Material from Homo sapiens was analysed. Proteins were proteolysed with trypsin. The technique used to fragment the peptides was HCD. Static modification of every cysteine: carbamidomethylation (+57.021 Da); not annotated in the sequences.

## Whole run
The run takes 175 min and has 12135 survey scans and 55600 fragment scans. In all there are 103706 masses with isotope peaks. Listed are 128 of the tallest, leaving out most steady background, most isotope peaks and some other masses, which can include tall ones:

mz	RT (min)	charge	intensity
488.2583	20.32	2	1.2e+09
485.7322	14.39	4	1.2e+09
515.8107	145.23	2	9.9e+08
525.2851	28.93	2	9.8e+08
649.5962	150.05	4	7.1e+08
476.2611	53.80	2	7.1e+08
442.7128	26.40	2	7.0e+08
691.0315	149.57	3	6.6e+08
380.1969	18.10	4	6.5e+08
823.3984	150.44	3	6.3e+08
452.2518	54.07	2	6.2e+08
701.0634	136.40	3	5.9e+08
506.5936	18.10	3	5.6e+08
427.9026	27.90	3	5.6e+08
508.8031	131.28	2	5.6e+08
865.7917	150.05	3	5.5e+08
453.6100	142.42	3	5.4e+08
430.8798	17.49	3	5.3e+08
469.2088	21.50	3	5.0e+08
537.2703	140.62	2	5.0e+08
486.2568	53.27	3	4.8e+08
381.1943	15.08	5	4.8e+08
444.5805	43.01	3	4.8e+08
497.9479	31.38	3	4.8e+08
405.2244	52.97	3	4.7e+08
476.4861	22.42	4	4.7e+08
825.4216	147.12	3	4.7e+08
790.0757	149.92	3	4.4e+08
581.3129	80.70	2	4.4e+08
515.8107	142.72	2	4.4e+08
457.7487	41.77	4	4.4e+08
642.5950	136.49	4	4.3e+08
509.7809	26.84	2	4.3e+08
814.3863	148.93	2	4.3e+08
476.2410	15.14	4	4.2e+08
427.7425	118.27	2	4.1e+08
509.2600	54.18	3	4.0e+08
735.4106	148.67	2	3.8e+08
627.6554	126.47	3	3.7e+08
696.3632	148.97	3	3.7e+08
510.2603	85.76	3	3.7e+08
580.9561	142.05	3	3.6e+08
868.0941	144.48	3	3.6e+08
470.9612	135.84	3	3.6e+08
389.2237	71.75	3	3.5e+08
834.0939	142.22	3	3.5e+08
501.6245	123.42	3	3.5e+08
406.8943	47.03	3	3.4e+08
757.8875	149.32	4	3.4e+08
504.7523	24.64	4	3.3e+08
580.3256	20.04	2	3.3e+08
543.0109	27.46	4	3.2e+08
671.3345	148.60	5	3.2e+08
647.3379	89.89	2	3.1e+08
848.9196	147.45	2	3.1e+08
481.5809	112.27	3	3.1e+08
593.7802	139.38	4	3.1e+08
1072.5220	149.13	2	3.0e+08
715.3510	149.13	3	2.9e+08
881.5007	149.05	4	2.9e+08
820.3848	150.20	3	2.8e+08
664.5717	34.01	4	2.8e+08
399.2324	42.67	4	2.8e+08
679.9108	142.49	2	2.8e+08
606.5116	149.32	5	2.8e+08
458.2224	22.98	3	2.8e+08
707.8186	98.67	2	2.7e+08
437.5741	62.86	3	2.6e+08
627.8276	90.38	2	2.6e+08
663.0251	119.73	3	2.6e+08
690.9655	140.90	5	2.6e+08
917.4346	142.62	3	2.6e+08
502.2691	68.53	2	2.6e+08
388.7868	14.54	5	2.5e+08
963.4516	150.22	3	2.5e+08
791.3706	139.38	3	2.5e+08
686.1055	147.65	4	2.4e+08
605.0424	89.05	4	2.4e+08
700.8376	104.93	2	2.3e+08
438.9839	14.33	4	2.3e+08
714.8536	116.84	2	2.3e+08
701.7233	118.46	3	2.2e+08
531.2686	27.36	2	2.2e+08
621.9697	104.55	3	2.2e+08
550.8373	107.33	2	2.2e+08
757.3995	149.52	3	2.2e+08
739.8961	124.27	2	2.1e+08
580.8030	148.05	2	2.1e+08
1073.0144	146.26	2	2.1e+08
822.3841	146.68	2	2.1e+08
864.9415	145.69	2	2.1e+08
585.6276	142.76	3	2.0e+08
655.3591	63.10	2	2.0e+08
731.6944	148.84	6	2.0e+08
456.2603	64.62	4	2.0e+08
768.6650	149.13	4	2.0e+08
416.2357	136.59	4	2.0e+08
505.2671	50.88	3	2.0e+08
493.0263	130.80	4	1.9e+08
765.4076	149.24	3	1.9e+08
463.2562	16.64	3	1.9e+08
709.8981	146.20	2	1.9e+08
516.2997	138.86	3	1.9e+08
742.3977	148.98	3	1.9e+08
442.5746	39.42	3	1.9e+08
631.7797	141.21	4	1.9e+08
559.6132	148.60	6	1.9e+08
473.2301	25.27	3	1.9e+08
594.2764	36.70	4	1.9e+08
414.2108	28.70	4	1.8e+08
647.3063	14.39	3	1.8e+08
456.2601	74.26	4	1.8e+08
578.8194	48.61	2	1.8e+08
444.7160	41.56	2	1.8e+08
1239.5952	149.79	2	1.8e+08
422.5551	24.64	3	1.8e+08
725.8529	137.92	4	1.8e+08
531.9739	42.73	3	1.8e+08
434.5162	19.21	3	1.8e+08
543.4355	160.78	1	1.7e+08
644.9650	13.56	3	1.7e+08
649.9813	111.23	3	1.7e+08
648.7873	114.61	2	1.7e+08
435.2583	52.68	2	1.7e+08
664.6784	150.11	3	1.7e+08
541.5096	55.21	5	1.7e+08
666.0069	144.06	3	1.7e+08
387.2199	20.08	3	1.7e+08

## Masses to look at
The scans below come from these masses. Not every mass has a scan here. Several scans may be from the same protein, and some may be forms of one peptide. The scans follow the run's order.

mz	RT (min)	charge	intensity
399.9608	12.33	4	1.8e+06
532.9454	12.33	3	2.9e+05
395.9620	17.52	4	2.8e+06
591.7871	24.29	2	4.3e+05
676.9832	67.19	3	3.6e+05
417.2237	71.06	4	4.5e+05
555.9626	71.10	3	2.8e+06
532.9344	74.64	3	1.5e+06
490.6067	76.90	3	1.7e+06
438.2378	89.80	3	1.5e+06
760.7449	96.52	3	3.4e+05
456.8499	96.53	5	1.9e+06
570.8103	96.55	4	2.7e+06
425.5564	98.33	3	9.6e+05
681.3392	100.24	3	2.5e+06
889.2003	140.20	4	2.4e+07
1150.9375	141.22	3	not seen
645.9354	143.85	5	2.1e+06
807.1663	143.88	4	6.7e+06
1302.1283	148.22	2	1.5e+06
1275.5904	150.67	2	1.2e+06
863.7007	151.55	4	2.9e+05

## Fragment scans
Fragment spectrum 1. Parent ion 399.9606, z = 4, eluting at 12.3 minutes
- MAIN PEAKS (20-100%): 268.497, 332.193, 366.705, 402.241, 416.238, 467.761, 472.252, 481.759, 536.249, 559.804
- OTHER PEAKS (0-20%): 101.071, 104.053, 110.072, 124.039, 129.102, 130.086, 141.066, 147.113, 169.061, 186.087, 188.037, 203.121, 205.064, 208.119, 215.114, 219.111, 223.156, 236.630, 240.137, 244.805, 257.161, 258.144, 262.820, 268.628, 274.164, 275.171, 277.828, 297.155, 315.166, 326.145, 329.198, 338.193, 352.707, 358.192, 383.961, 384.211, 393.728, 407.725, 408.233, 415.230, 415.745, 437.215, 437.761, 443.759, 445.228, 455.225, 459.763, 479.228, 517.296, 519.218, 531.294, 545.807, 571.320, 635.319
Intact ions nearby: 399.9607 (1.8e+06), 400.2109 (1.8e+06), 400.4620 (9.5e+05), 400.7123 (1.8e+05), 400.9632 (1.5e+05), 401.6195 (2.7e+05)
Peak identities:
  147.113 y1
  275.171 y2
  332.193 y3
  479.228 y4
  536.249 y5
  268.628 y5²⁺
  635.319 y6
  274.164 b4²⁺
  338.193 b5²⁺
  366.705 b6²⁺
  244.805 b6³⁺
  416.238 b7²⁺
  277.828 b7³⁺
  481.759 b8²⁺
  531.294 b9²⁺
  559.804 b10²⁺
  129.102 y1-H2O
  130.086 y1-NH3
  257.161 y2-H2O
  258.144 y2-NH3
  315.166 y3-NH3
  415.230 y4-CH4SO
  472.252 y5-CH4SO
  519.218 y5-NH3
  236.630 y5-CH4SO²⁺
  571.320 y6-CH4SO
  358.192 b6-NH3²⁺
  407.725 b7-NH3²⁺
  383.961 precursor-CH4SO⁴⁺
  186.087 internal-QG
  205.064 internal-GM(+15.99)
  101.071 imm. Q
  104.053 imm. M
  110.072 imm. H
  384.211 precursor-CH4SO⁴⁺ iso1
ID: RPRHQGVMVGM(+15.99)GQK
ID confidence: 99%
Competing matches: n/a
From: Actin, cytoplasmic 2 (ACTG1, P63261) (or a close relative)

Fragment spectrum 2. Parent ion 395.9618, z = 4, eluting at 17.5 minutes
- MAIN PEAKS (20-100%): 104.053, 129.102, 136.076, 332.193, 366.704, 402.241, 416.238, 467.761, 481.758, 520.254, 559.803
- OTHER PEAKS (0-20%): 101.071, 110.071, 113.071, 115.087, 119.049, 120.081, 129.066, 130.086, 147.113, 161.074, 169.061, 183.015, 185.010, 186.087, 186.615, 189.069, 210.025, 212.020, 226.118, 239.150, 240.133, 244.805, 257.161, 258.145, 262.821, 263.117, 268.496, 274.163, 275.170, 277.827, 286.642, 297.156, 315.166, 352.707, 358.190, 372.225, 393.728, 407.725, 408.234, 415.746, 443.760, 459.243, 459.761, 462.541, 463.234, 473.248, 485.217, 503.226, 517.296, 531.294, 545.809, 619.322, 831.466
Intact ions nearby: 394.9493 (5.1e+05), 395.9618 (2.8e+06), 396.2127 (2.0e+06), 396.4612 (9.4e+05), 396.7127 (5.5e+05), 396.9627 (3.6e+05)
Relative to scan 1, this peptide measures about 16.00 Da lighter. The peaks in common include that scan's b7²⁺, b7³⁺, b8²⁺, b9²⁺, b10²⁺, y1, y2 and y3. Shifted by that mass: scan 1's y4 to 463.234, y5 to 520.254, y6 to 619.322.
Peak identities:
  147.113 y1
  275.170 y2
  332.193 y3
  463.234 y4
  520.254 y5
  619.322 y6
  274.163 b4²⁺
  366.704 b6²⁺
  244.805 b6³⁺
  831.466 b7
  416.238 b7²⁺
  277.827 b7³⁺
  481.758 b8²⁺
  531.294 b9²⁺
  559.803 b10²⁺
  129.102 y1-H2O
  130.086 y1-NH3
  257.161 y2-H2O
  258.145 y2-NH3
  315.166 y3-NH3
  503.226 y5-NH3
  358.190 b6-NH3²⁺
  407.725 b7-NH3²⁺
  473.248 b8-NH3²⁺
  161.074 internal-GM-CO
  186.087 internal-QG
  189.069 internal-GM
  101.071 imm. Q
  104.053 imm. M
  110.071 imm. H
ID: RPRHQGVMVGMGQK
ID confidence: 99%
Competing matches: n/a
From: Actin, cytoplasmic 2 (ACTG1, P63261) (or a close relative)

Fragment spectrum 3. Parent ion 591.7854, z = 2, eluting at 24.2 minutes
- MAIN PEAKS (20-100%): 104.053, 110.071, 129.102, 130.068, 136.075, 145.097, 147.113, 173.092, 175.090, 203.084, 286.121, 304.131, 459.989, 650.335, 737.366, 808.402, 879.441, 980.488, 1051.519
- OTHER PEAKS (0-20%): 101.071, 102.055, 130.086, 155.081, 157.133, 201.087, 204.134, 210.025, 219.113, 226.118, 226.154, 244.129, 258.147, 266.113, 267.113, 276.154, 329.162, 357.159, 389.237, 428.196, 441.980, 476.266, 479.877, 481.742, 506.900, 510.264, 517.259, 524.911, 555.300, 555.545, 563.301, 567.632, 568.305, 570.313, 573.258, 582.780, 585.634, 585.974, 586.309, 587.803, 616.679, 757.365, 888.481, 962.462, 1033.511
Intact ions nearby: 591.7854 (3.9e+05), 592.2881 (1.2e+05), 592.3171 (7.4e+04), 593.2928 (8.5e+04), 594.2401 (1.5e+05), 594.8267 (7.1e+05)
Peak identities:
  147.113 y1
  276.154 y2
  389.237 y3
  476.266 y4
  563.301 y5
  650.335 y6
  737.366 y7
  808.402 y8
  879.441 y9
  980.488 y10
  1051.519 y11
  203.084 b2
  304.131 b3
  129.102 y1-H2O
  130.086 y1-NH3
  258.147 y2-H2O
  481.742 y10-H2O²⁺
  1033.511 y11-H2O
  517.259 y11-H2O²⁺
  286.121 b3-H2O
  357.159 b4-H2O
  428.196 b5-H2O
  175.090 a2
  582.780 precursor-H2O²⁺
  145.097 internal-AT-CO
  155.081 internal-AT-H2O
  173.092 internal-AT
  226.118 internal-ATA-H2O
  244.129 internal-ATA
  102.055 imm. E
  104.053 imm. M
ID: MATAASSSSLEK
ID confidence: 99%
Competing matches: n/a
From: Actin, cytoplasmic 2 (ACTG1, P63261) (or a close relative)

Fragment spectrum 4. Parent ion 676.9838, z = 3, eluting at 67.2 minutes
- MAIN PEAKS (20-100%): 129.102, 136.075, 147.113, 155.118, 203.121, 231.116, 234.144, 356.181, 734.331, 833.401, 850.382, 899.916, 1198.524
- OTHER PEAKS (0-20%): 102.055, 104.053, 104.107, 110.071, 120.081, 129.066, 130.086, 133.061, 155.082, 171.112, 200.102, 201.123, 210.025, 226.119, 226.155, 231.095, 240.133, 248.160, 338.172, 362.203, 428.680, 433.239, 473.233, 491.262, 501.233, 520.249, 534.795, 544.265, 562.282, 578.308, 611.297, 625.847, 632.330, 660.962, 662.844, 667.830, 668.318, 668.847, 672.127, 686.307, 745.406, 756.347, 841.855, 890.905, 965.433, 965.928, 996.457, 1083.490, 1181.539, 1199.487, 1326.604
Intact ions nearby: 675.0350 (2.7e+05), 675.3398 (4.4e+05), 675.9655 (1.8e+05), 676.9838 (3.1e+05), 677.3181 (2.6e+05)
Peak identities:
  147.113 y1
  234.144 y2
  362.203 y3
  433.239 y4
  562.282 y5
  734.331 y7
  833.401 y8
  996.457 y9
  1083.490 y10
  1198.524 y11
  1326.604 y12
  756.347 y14²⁺
  850.382 y16²⁺
  899.916 y17²⁺
  965.433 y18²⁺
  231.116 b2
  129.102 y1-H2O
  130.086 y1-NH3
  544.265 y5-H2O
  890.905 y17-H2O²⁺
  686.307 b7-NH3
  203.121 a2
  200.102 internal-AQ
  102.055 imm. E
  104.053 imm. M
  136.075 imm. Y
  965.928 y18²⁺ iso1
ID: VMVGMGQKDSYVGDEAQSK
ID confidence: 99%
Competing matches: n/a
From: Actin, cytoplasmic 2 (ACTG1, P63261) (or a close relative)

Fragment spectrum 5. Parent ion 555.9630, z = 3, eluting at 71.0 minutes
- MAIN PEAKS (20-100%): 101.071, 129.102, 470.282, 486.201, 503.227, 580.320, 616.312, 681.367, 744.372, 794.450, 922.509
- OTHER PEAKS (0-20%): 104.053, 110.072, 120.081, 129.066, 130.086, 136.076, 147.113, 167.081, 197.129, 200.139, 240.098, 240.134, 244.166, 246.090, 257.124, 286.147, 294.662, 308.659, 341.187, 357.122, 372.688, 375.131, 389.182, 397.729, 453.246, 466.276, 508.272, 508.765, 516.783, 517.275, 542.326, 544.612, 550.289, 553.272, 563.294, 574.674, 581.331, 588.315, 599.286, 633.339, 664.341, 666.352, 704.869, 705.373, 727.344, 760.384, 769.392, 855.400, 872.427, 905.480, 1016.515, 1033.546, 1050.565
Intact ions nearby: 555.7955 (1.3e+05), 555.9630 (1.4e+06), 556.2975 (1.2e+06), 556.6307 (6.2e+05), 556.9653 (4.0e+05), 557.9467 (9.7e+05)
Peak identities:
  147.113 y1
  466.276 y3
  580.320 y4
  681.367 y5
  341.187 y5²⁺
  794.450 y6
  397.729 y6²⁺
  922.509 y7
  1050.565 y8
  704.869 y11²⁺
  769.392 y12²⁺
  389.182 b3
  503.227 b4
  616.312 b5
  308.659 b5²⁺
  744.372 b6
  372.688 b6²⁺
  872.427 b7
  760.384 b12²⁺
  129.102 y1-H2O
  130.086 y1-NH3
  563.294 y4-NH3
  664.341 y5-NH3
  905.480 y7-NH3
  453.246 y7-NH3²⁺
  1033.546 y8-NH3
  516.783 y8-H2O²⁺
  517.275 y8-NH3²⁺
  240.134 b2-H2O
  486.201 b4-NH3
  599.286 b5-NH3
  727.344 b6-NH3
  855.400 b7-NH3
  588.315 a5
  550.289 precursor-NH3³⁺
  246.090 internal-MN
  257.124 internal-QQ
  357.122 internal-EMN-H2O
  375.131 internal-EMN
  101.071 imm. Q
  104.053 imm. M
  136.076 imm. Y
  705.373 y11²⁺ iso1
ID: KEMNIQQLTNYRK
ID confidence: 99%
Competing matches: n/a
From: Calretinin (CALB2, P22676)

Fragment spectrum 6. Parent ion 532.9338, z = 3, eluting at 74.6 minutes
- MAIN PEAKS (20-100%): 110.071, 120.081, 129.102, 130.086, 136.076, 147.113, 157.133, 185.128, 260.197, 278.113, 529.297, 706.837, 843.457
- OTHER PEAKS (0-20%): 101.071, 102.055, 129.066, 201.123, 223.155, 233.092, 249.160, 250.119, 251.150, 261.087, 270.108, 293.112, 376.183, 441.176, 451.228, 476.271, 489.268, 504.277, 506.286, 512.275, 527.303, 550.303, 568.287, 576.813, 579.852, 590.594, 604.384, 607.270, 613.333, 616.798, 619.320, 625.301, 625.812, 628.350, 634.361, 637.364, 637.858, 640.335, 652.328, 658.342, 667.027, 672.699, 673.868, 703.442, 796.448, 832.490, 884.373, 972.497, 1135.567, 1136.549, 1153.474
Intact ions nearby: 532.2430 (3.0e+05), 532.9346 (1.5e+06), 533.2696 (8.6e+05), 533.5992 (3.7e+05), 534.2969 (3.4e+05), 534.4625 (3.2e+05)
Peak identities:
  147.113 y1
  260.197 y2
  529.297 y5
  658.342 y6
  843.457 y8
  972.497 y9
  1135.567 y10
  568.287 y10²⁺
  706.837 y12²⁺
  185.128 b2
  625.301 b5
  129.102 y1-H2O
  130.086 y1-NH3
  512.275 y5-NH3
  640.335 y6-H2O
  616.798 y11-NH3²⁺
  157.133 a2
  250.119 internal-YN-CO
  270.108 internal-PGD
  278.113 internal-YN
  293.112 internal-YE
  441.176 internal-YNY
  102.055 imm. E
  136.076 imm. Y
ID: ALYNYEGKEPGDLK
ID confidence: 99%
Competing matches: n/a
From: E3 ubiquitin-protein ligase SH3RF1 (SH3RF1, Q7Z6J0)

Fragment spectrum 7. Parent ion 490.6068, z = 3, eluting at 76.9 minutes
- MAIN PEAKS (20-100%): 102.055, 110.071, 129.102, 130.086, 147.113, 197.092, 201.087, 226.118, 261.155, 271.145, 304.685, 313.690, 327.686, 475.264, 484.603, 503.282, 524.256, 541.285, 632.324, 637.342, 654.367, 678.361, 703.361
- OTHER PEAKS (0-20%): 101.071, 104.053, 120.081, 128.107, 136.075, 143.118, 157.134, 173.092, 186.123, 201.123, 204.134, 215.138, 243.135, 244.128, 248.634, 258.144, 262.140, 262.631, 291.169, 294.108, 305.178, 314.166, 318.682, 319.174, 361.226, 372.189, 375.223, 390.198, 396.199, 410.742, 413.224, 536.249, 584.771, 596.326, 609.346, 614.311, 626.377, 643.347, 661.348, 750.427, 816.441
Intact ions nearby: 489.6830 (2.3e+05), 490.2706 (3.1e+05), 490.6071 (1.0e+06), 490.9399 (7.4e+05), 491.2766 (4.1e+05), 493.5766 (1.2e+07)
Peak identities:
  147.113 y1
  261.155 y2
  390.198 y3
  503.282 y4
  632.324 y5
  703.361 y6
  816.441 y7
  413.224 b3
  541.285 b4
  271.145 b4²⁺
  654.367 b5
  327.686 b5²⁺
  129.102 y1-H2O
  130.086 y1-NH3
  244.128 y2-NH3
  372.189 y3-H2O
  614.311 y5-H2O
  396.199 b3-NH3
  524.256 b4-NH3
  262.140 b4-H2O²⁺
  262.631 b4-NH3²⁺
  637.342 b5-NH3
  318.682 b5-H2O²⁺
  319.174 b5-NH3²⁺
  750.427 b6-NH3
  375.223 b6-H2O²⁺
  410.742 b7-H2O²⁺
  475.264 b8-H2O²⁺
  596.326 b10-H2O²⁺
  101.071 a1
  626.377 a5
  484.603 precursor-H2O³⁺
  173.092 internal-AE-CO
  201.087 internal-AE
  215.138 internal-EL-CO
  243.135 internal-EL
  102.055 imm. E
ID: QQRQLIAELENK
ID confidence: 99%
Competing matches: n/a
From: Dystrobrevin alpha (DTNA, Q9Y4J8) (or a close relative)

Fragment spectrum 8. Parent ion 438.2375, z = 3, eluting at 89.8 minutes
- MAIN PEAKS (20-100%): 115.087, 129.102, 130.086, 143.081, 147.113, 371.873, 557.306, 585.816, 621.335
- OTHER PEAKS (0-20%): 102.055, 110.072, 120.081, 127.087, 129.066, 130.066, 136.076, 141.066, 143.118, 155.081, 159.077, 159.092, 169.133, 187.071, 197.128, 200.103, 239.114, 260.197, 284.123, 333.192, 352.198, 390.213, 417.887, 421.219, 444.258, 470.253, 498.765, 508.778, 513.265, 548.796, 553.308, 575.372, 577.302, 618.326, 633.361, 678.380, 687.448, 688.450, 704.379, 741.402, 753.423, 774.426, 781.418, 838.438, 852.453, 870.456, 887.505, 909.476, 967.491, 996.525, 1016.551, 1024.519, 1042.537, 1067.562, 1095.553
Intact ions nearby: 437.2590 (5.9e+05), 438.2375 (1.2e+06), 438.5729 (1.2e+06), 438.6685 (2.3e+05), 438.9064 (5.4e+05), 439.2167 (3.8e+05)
Peak identities:
  147.113 y1
  333.192 y2
  390.213 y3
  618.326 y5
  774.426 y6
  887.505 y7
  444.258 y7²⁺
  1016.551 y8
  508.778 y8²⁺
  557.306 y9²⁺
  371.873 y9³⁺
  585.816 y10²⁺
  621.335 y11²⁺
  143.081 b2
  200.103 b3
  129.102 y1-H2O
  130.086 y1-NH3
  548.796 y9-NH3²⁺
  577.302 y10-NH3²⁺
  115.087 a2
  127.087 internal-GP-CO
  129.066 internal-AG
  155.081 internal-GP
  159.077 internal-EG-CO
  187.071 internal-EG
  284.123 internal-GPE
  102.055 imm. E
  159.092 imm. W
ID: AAGPELRVEGWK
ID confidence: 99%
Competing matches: n/a
From: Queuosine 5'-phosphate N-glycosylase/hydrolase (QNG1, Q5T6V5)

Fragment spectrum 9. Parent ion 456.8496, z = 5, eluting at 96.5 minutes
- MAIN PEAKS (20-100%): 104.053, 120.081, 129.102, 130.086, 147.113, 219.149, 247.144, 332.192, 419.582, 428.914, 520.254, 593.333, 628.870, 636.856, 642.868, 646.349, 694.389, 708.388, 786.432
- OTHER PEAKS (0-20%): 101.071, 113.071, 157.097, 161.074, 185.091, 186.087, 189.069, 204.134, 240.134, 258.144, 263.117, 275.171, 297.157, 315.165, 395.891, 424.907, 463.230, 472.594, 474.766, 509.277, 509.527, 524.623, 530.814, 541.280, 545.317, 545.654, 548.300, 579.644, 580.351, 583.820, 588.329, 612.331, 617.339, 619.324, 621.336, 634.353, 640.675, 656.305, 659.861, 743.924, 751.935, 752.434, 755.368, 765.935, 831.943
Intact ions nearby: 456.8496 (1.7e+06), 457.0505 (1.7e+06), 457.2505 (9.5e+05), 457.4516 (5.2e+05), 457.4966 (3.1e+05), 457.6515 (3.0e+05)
Against scan 2, the neutral mass is about 699.39 Da heavier. The peaks in common include scan 2's y1, y2, y3, y4, y5 and y6. Shifted by that mass, divided by the ion's charge: scan 2's b7²⁺ to 765.935 (b14²⁺ here).
Peak identities:
  147.113 y1
  275.171 y2
  332.192 y3
  463.230 y4
  520.254 y5
  619.324 y6
  579.644 y16³⁺
  617.339 y17³⁺
  646.349 y18³⁺
  247.144 b2
  765.935 b14²⁺
  129.102 y1-H2O
  130.086 y1-NH3
  258.144 y2-NH3
  315.165 y3-NH3
  219.149 a2
  157.097 internal-VG
  161.074 internal-GM-CO
  185.091 internal-PS
  186.087 internal-QG
  189.069 internal-GM
  101.071 imm. Q
  104.053 imm. M
  120.081 imm. F
ID: VFPSIVGRPRHQGVMVGMGQK
ID confidence: 99%
Competing matches: n/a
From: Actin, cytoplasmic 2 (ACTG1, P63261) (or a close relative)

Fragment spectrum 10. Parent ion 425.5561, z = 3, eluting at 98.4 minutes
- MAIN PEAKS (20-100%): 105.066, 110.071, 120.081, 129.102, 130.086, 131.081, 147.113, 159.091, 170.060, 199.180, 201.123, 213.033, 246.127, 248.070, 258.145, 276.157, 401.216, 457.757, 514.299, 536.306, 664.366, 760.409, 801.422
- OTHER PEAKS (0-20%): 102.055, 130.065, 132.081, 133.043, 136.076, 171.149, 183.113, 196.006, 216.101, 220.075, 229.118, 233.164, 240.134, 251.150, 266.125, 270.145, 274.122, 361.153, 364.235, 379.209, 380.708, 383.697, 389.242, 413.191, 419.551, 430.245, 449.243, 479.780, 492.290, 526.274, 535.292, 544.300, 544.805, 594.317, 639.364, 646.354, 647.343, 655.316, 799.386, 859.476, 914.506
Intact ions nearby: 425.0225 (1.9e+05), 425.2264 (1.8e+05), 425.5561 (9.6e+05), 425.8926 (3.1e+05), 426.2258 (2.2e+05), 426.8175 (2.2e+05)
Peak identities:
  147.113 y1
  276.157 y2
  389.242 y3
  536.306 y4
  664.366 y5
  801.422 y6
  401.216 y6²⁺
  914.506 y7
  457.757 y7²⁺
  514.299 y8²⁺
  594.317 y9²⁺
  248.070 b2
  361.153 b3
  129.102 y1-H2O
  130.086 y1-NH3
  258.145 y2-H2O
  646.354 y5-H2O
  647.343 y5-NH3
  449.243 y7-NH3²⁺
  220.075 a2
  419.551 precursor-H2O³⁺
  246.127 internal-CL-CO
  251.150 internal-LH
  266.125 internal-HQ
  274.122 internal-CL
  364.235 internal-LLH
  379.209 internal-LHQ
  413.191 internal-HQF
  492.290 internal-LLHQ
  526.274 internal-LHQF
  102.055 imm. E
  110.071 imm. H
  120.081 imm. F
  133.043 imm. C(cam)
ID: SCLLHQFIEK
ID confidence: 99%
Competing matches: n/a
From: Ras-related protein Rab-4A (RAB4A, P20338)

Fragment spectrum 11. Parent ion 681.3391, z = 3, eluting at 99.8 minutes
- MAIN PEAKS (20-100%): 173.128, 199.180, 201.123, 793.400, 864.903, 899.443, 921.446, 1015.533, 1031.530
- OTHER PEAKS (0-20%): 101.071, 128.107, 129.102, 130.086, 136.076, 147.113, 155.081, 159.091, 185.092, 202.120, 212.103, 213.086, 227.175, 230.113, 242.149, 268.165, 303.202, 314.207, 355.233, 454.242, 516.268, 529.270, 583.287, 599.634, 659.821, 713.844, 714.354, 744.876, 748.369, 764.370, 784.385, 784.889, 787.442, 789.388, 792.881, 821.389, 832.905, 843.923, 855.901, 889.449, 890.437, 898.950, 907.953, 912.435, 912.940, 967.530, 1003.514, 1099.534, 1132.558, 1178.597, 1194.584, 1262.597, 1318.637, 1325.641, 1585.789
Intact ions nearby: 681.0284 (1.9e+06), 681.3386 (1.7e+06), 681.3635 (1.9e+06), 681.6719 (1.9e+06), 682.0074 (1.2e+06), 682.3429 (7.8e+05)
Peak identities:
  147.113 y1
  748.369 y6
  1031.530 y9
  516.268 y9²⁺
  1194.584 y10
  1325.641 y11
  713.844 y12²⁺
  764.370 y13²⁺
  792.881 y14²⁺
  821.389 y15²⁺
  864.903 y16²⁺
  921.446 y17²⁺
  201.123 b2
  314.207 b3
  129.102 y1-H2O
  130.086 y1-NH3
  855.901 y16-H2O²⁺
  912.435 y17-H2O²⁺
  912.940 y17-NH3²⁺
  173.128 a2
  242.149 internal-GIA
  101.071 imm. Q
  136.076 imm. Y
ID: TVLSGGTTMYP(+15.99)GIADRMQK
ID confidence: 80%
Competing matches: TVLSGGTTMYPGIADRM(+15.99)QK (15%)
From: Actin, cytoplasmic 2 (ACTG1, P63261) (or a close relative)

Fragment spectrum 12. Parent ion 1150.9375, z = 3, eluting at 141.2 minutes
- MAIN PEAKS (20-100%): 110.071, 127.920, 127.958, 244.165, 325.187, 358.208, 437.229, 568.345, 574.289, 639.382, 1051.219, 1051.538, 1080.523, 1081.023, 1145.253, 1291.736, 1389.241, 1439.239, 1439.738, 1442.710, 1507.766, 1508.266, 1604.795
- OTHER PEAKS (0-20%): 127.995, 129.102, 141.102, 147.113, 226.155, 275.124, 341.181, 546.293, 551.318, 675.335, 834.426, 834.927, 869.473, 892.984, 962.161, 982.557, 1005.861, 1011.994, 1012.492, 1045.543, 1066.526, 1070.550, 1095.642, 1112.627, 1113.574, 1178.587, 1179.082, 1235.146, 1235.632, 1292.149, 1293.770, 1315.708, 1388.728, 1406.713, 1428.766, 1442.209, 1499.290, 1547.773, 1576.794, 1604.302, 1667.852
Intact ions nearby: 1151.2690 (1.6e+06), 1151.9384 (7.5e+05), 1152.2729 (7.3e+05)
Peak identities:
  147.113 y1
  244.165 y2
  358.208 y3
  568.345 y5
  639.382 y6
  869.473 y8
  982.557 y9
  1095.642 y10
  1388.728 y24²⁺
  1051.219 y27³⁺
  437.229 b3
  574.289 b4
  675.335 b5
  1667.852 b13
  834.426 b13²⁺
  1011.994 b16²⁺
  1080.523 b17²⁺
  1178.587 b19²⁺
  1406.713 b23²⁺
  129.102 y1-H2O
  226.155 y2-H2O
  341.181 y3-NH3
  551.318 y5-NH3
  546.293 a4
  1145.253 precursor-NH3³⁺
  275.124 internal-HH
  325.187 internal-PLN
  110.071 imm. H
  834.927 b13²⁺ iso1
  1012.492 b16²⁺ iso1
  1081.023 b17²⁺ iso1
  1179.082 b19²⁺ iso1
  1389.241 y24²⁺ iso1
ID: IWHHTFYNELRVAPEEHPVLLTEAPLNPK
ID confidence: 99%
Competing matches: n/a
From: Actin, cytoplasmic 2 (ACTG1, P63261) (or a close relative)

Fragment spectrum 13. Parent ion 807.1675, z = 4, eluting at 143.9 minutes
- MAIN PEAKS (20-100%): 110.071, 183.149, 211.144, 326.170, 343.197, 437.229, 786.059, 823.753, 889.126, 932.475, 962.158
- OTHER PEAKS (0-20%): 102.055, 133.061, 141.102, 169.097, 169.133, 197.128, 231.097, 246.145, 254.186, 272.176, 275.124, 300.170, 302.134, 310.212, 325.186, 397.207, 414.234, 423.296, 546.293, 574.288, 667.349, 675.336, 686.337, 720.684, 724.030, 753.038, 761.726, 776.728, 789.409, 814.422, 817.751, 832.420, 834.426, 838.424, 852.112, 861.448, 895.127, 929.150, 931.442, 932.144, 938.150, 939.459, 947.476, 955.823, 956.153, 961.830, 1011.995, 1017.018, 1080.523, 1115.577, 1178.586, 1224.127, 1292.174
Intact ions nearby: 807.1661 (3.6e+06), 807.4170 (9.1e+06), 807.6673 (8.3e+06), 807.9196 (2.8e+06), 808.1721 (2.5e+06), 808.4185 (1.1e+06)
Relative to scan 12, this peptide measures about 225.15 Da lighter. Shared peaks include that scan's b3, b4, b5, b13²⁺, b16²⁺, b17²⁺ and b19²⁺. Shifted by that mass: scan 12's y3 to 133.061 (y1 here), y5 to 343.197 (y3 here), y6 to 414.234 (y4 here).
Peak identities:
  133.061 y1
  246.145 y2
  343.197 y3
  414.234 y4
  300.170 b2
  437.229 b3
  574.288 b4
  675.336 b5
  834.426 b13²⁺
  947.476 b15²⁺
  1011.995 b16²⁺
  1080.523 b17²⁺
  720.684 b17³⁺
  753.038 b18³⁺
  1178.586 b19²⁺
  786.059 b19³⁺
  823.753 b20³⁺
  861.448 b21³⁺
  895.127 b22³⁺
  938.150 b23³⁺
  961.830 b24³⁺
  325.186 y3-H2O
  326.170 y3-NH3
  397.207 y4-NH3
  272.176 a2
  546.293 a4
  141.102 internal-AP-CO
  169.097 internal-AP
  169.133 internal-PV-CO
  183.149 internal-PL-CO
  197.128 internal-PV
  211.144 internal-PL
  231.097 internal-TE
  275.124 internal-HH
  302.134 internal-TEA
  310.212 internal-PVL
  423.296 internal-PVLL
  102.055 imm. E
  110.071 imm. H
  962.158 b24³⁺ iso1
ID: IWHHTFYNELRVAPEEHPVLLTEAPLN
ID confidence: 99%
Competing matches: n/a
From: Actin, cytoplasmic 2 (ACTG1, P63261) (or a close relative)

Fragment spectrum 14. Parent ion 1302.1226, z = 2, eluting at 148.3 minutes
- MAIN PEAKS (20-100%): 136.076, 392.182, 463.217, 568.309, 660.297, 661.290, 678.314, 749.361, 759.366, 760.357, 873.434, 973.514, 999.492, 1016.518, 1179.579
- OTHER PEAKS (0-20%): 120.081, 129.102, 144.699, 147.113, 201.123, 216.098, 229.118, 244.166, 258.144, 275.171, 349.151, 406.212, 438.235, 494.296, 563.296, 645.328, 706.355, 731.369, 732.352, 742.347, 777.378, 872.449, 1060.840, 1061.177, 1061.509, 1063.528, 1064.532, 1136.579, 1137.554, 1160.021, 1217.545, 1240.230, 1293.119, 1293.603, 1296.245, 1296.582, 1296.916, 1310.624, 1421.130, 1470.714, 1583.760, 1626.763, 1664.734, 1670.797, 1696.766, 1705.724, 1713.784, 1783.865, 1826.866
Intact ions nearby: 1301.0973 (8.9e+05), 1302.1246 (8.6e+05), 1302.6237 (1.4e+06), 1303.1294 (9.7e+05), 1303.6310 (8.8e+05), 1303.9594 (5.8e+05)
Peak identities:
  147.113 y1
  275.171 y2
  406.212 y3
  563.296 y4
  749.361 y6
  1016.518 y9
  1179.579 y10
  1310.624 y11
  1626.763 y15
  1713.784 y16
  1826.866 y17
  229.118 b2
  392.182 b3
  463.217 b4
  678.314 b6
  777.378 b7
  129.102 y1-H2O
  258.144 y2-NH3
  999.492 y9-NH3
  1696.766 y16-NH3
  660.297 b6-H2O
  661.290 b6-NH3
  759.366 b7-H2O
  760.357 b7-NH3
  872.449 b8-H2O
  873.434 b8-NH3
  201.123 a2
  1293.119 precursor-H2O²⁺
  1293.603 precursor-NH3²⁺
  216.098 internal-NT
  349.151 internal-YAN
  136.076 imm. Y
ID: DLYANTVLSGGTTMYPGIADR(+0.98)MQK
ID confidence: 90%
Competing matches: n/a
From: Actin, cytoplasmic 2 (ACTG1, P63261) (or a close relative)

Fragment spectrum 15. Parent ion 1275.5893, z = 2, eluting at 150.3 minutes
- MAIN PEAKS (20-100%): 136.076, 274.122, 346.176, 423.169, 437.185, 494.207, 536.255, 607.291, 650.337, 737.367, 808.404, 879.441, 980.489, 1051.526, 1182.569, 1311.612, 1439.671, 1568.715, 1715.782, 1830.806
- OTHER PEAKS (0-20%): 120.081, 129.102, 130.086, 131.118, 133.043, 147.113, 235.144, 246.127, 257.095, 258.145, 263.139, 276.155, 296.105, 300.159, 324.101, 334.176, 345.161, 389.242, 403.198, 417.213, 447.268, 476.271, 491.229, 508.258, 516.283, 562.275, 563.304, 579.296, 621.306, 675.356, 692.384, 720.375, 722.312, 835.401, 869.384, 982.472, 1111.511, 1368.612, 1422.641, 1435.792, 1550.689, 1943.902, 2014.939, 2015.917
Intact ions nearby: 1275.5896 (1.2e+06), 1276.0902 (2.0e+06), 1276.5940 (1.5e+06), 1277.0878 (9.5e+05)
Compared with scan 3, this peptide measures about 1367.61 Da heavier. The peaks in common include scan 3's y4, y5, y6, y7, y8, y9, y10 and y11.
Peak identities:
  147.113 y1
  276.155 y2
  389.242 y3
  476.271 y4
  563.304 y5
  650.337 y6
  737.367 y7
  808.404 y8
  879.441 y9
  980.489 y10
  1051.526 y11
  1182.569 y12
  1311.612 y13
  1439.671 y14
  1568.715 y15
  1715.782 y16
  1830.806 y17
  1943.902 y18
  2014.939 y19
  274.122 b2
  437.185 b3
  536.255 b4
  607.291 b5
  720.375 b6
  835.401 b7
  982.472 b8
  1111.511 b9
  1368.612 b11
  129.102 y1-H2O
  130.086 y1-NH3
  258.145 y2-H2O
  1422.641 y14-NH3
  1550.689 y15-H2O
  246.127 a2
  508.258 a4
  579.296 a5
  692.384 a6
  235.144 internal-YV-CO
  263.139 internal-YV
  296.105 internal-CY-CO
  324.101 internal-CY
  334.176 internal-YVA
  423.169 internal-CYV
  494.207 internal-CYVA
  120.081 imm. F
  133.043 imm. C(cam)
  136.076 imm. Y
ID: LCYVALDFEQEMATAASSSSLEK
ID confidence: 99%
Competing matches: n/a
From: Actin, cytoplasmic 2 (ACTG1, P63261) (or a close relative)

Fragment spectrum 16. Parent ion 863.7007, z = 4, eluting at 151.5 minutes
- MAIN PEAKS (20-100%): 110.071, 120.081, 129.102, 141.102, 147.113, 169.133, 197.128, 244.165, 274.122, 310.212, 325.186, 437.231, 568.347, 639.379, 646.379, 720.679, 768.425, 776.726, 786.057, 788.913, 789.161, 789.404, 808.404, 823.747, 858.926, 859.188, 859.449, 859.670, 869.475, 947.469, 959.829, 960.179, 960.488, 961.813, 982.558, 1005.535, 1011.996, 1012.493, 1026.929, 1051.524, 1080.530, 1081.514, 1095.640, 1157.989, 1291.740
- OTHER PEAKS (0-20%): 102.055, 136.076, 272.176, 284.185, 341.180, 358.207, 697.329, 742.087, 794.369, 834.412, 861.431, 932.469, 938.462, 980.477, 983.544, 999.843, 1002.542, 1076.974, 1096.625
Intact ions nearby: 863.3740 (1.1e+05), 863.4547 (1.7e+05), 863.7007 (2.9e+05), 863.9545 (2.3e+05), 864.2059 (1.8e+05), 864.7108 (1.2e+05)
Peak identities:
  147.113 y1
  244.165 y2
  358.207 y3
  568.347 y5
  639.379 y6
  768.425 y7
  869.475 y8
  982.558 y9
  1095.640 y10
  1291.740 y12
  646.379 y12²⁺
  959.829 y25³⁺
  1005.535 y26³⁺
  437.231 b3
  834.412 b13²⁺
  947.469 b15²⁺
  1011.996 b16²⁺
  1080.530 b17²⁺
  720.679 b17³⁺
  786.057 b19³⁺
  823.747 b20³⁺
  861.431 b21³⁺
  961.813 b24³⁺
  129.102 y1-H2O
  341.180 y3-NH3
  1081.514 b8-H2O
  938.462 b15-H2O²⁺
  272.176 a2
  859.188 precursor-NH3⁴⁺
  169.133 internal-PV-CO
  197.128 internal-PV
  310.212 internal-PVL
  325.186 internal-PLN
  102.055 imm. E
  110.071 imm. H
  120.081 imm. F
  136.076 imm. Y
  1012.493 b16²⁺ iso1
ID: IWHHTFYNELRVAPEEHPVLLTEAPLNPK with an M+1 precursor
ID confidence: 85%
Competing matches: n/a
From: Actin, cytoplasmic 2 (ACTG1, P63261) (or a close relative)

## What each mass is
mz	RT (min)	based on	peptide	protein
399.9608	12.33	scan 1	RPRHQGVMVGM(+15.99)GQK	ACTG1 (or a close relative)
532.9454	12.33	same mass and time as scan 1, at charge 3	RPRHQGVMVGM(+15.99)GQK	ACTG1 (or a close relative)
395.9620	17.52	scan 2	RPRHQGVMVGMGQK	ACTG1 (or a close relative)
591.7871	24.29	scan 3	MATAASSSSLEK	ACTG1 (or a close relative)
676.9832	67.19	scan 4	VMVGMGQKDSYVGDEAQSK	ACTG1 (or a close relative)
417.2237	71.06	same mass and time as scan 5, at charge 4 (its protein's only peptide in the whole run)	KEMNIQQLTNYRK	CALB2 (rests on one peptide)
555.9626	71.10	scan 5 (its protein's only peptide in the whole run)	KEMNIQQLTNYRK	CALB2 (rests on one peptide)
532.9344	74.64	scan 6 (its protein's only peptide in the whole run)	ALYNYEGKEPGDLK	SH3RF1 (rests on one peptide)
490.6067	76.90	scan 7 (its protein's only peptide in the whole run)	QQRQLIAELENK	DTNA (or a close relative) (rests on one peptide)
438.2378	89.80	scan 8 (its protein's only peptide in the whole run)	AAGPELRVEGWK	QNG1 (rests on one peptide)
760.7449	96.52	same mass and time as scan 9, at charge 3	VFPSIVGRPRHQGVMVGMGQK	ACTG1 (or a close relative)
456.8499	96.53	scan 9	VFPSIVGRPRHQGVMVGMGQK	ACTG1 (or a close relative)
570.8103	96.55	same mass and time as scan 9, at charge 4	VFPSIVGRPRHQGVMVGMGQK	ACTG1 (or a close relative)
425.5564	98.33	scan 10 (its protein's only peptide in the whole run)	SCLLHQFIEK	RAB4A (rests on one peptide)
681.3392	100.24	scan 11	TVLSGGTTMYP(+15.99)GIADRMQK (site uncertain)	ACTG1 (or a close relative)
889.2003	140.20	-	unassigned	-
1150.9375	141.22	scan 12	IWHHTFYNELRVAPEEHPVLLTEAPLNPK	ACTG1 (or a close relative)
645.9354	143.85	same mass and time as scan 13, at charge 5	IWHHTFYNELRVAPEEHPVLLTEAPLN	ACTG1 (or a close relative)
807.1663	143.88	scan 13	IWHHTFYNELRVAPEEHPVLLTEAPLN	ACTG1 (or a close relative)
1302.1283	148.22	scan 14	DLYANTVLSGGTTMYPGIADR(+0.98)MQK	ACTG1 (or a close relative)
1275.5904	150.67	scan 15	LCYVALDFEQEMATAASSSSLEK	ACTG1 (or a close relative)
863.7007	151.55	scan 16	IWHHTFYNELRVAPEEHPVLLTEAPLNPK with an M+1 precursor	ACTG1 (or a close relative)

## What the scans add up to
- Scans 1, 2, 3, 4, 9, 11, 12, 13, 14, 15 and 16: 9 peptides of Actin, cytoplasmic 2 (ACTG1, P63261). These scans cover residues 30-61, 85-113, 216-238 and 292-315 of its 375 residues. Each could also come from a close relative.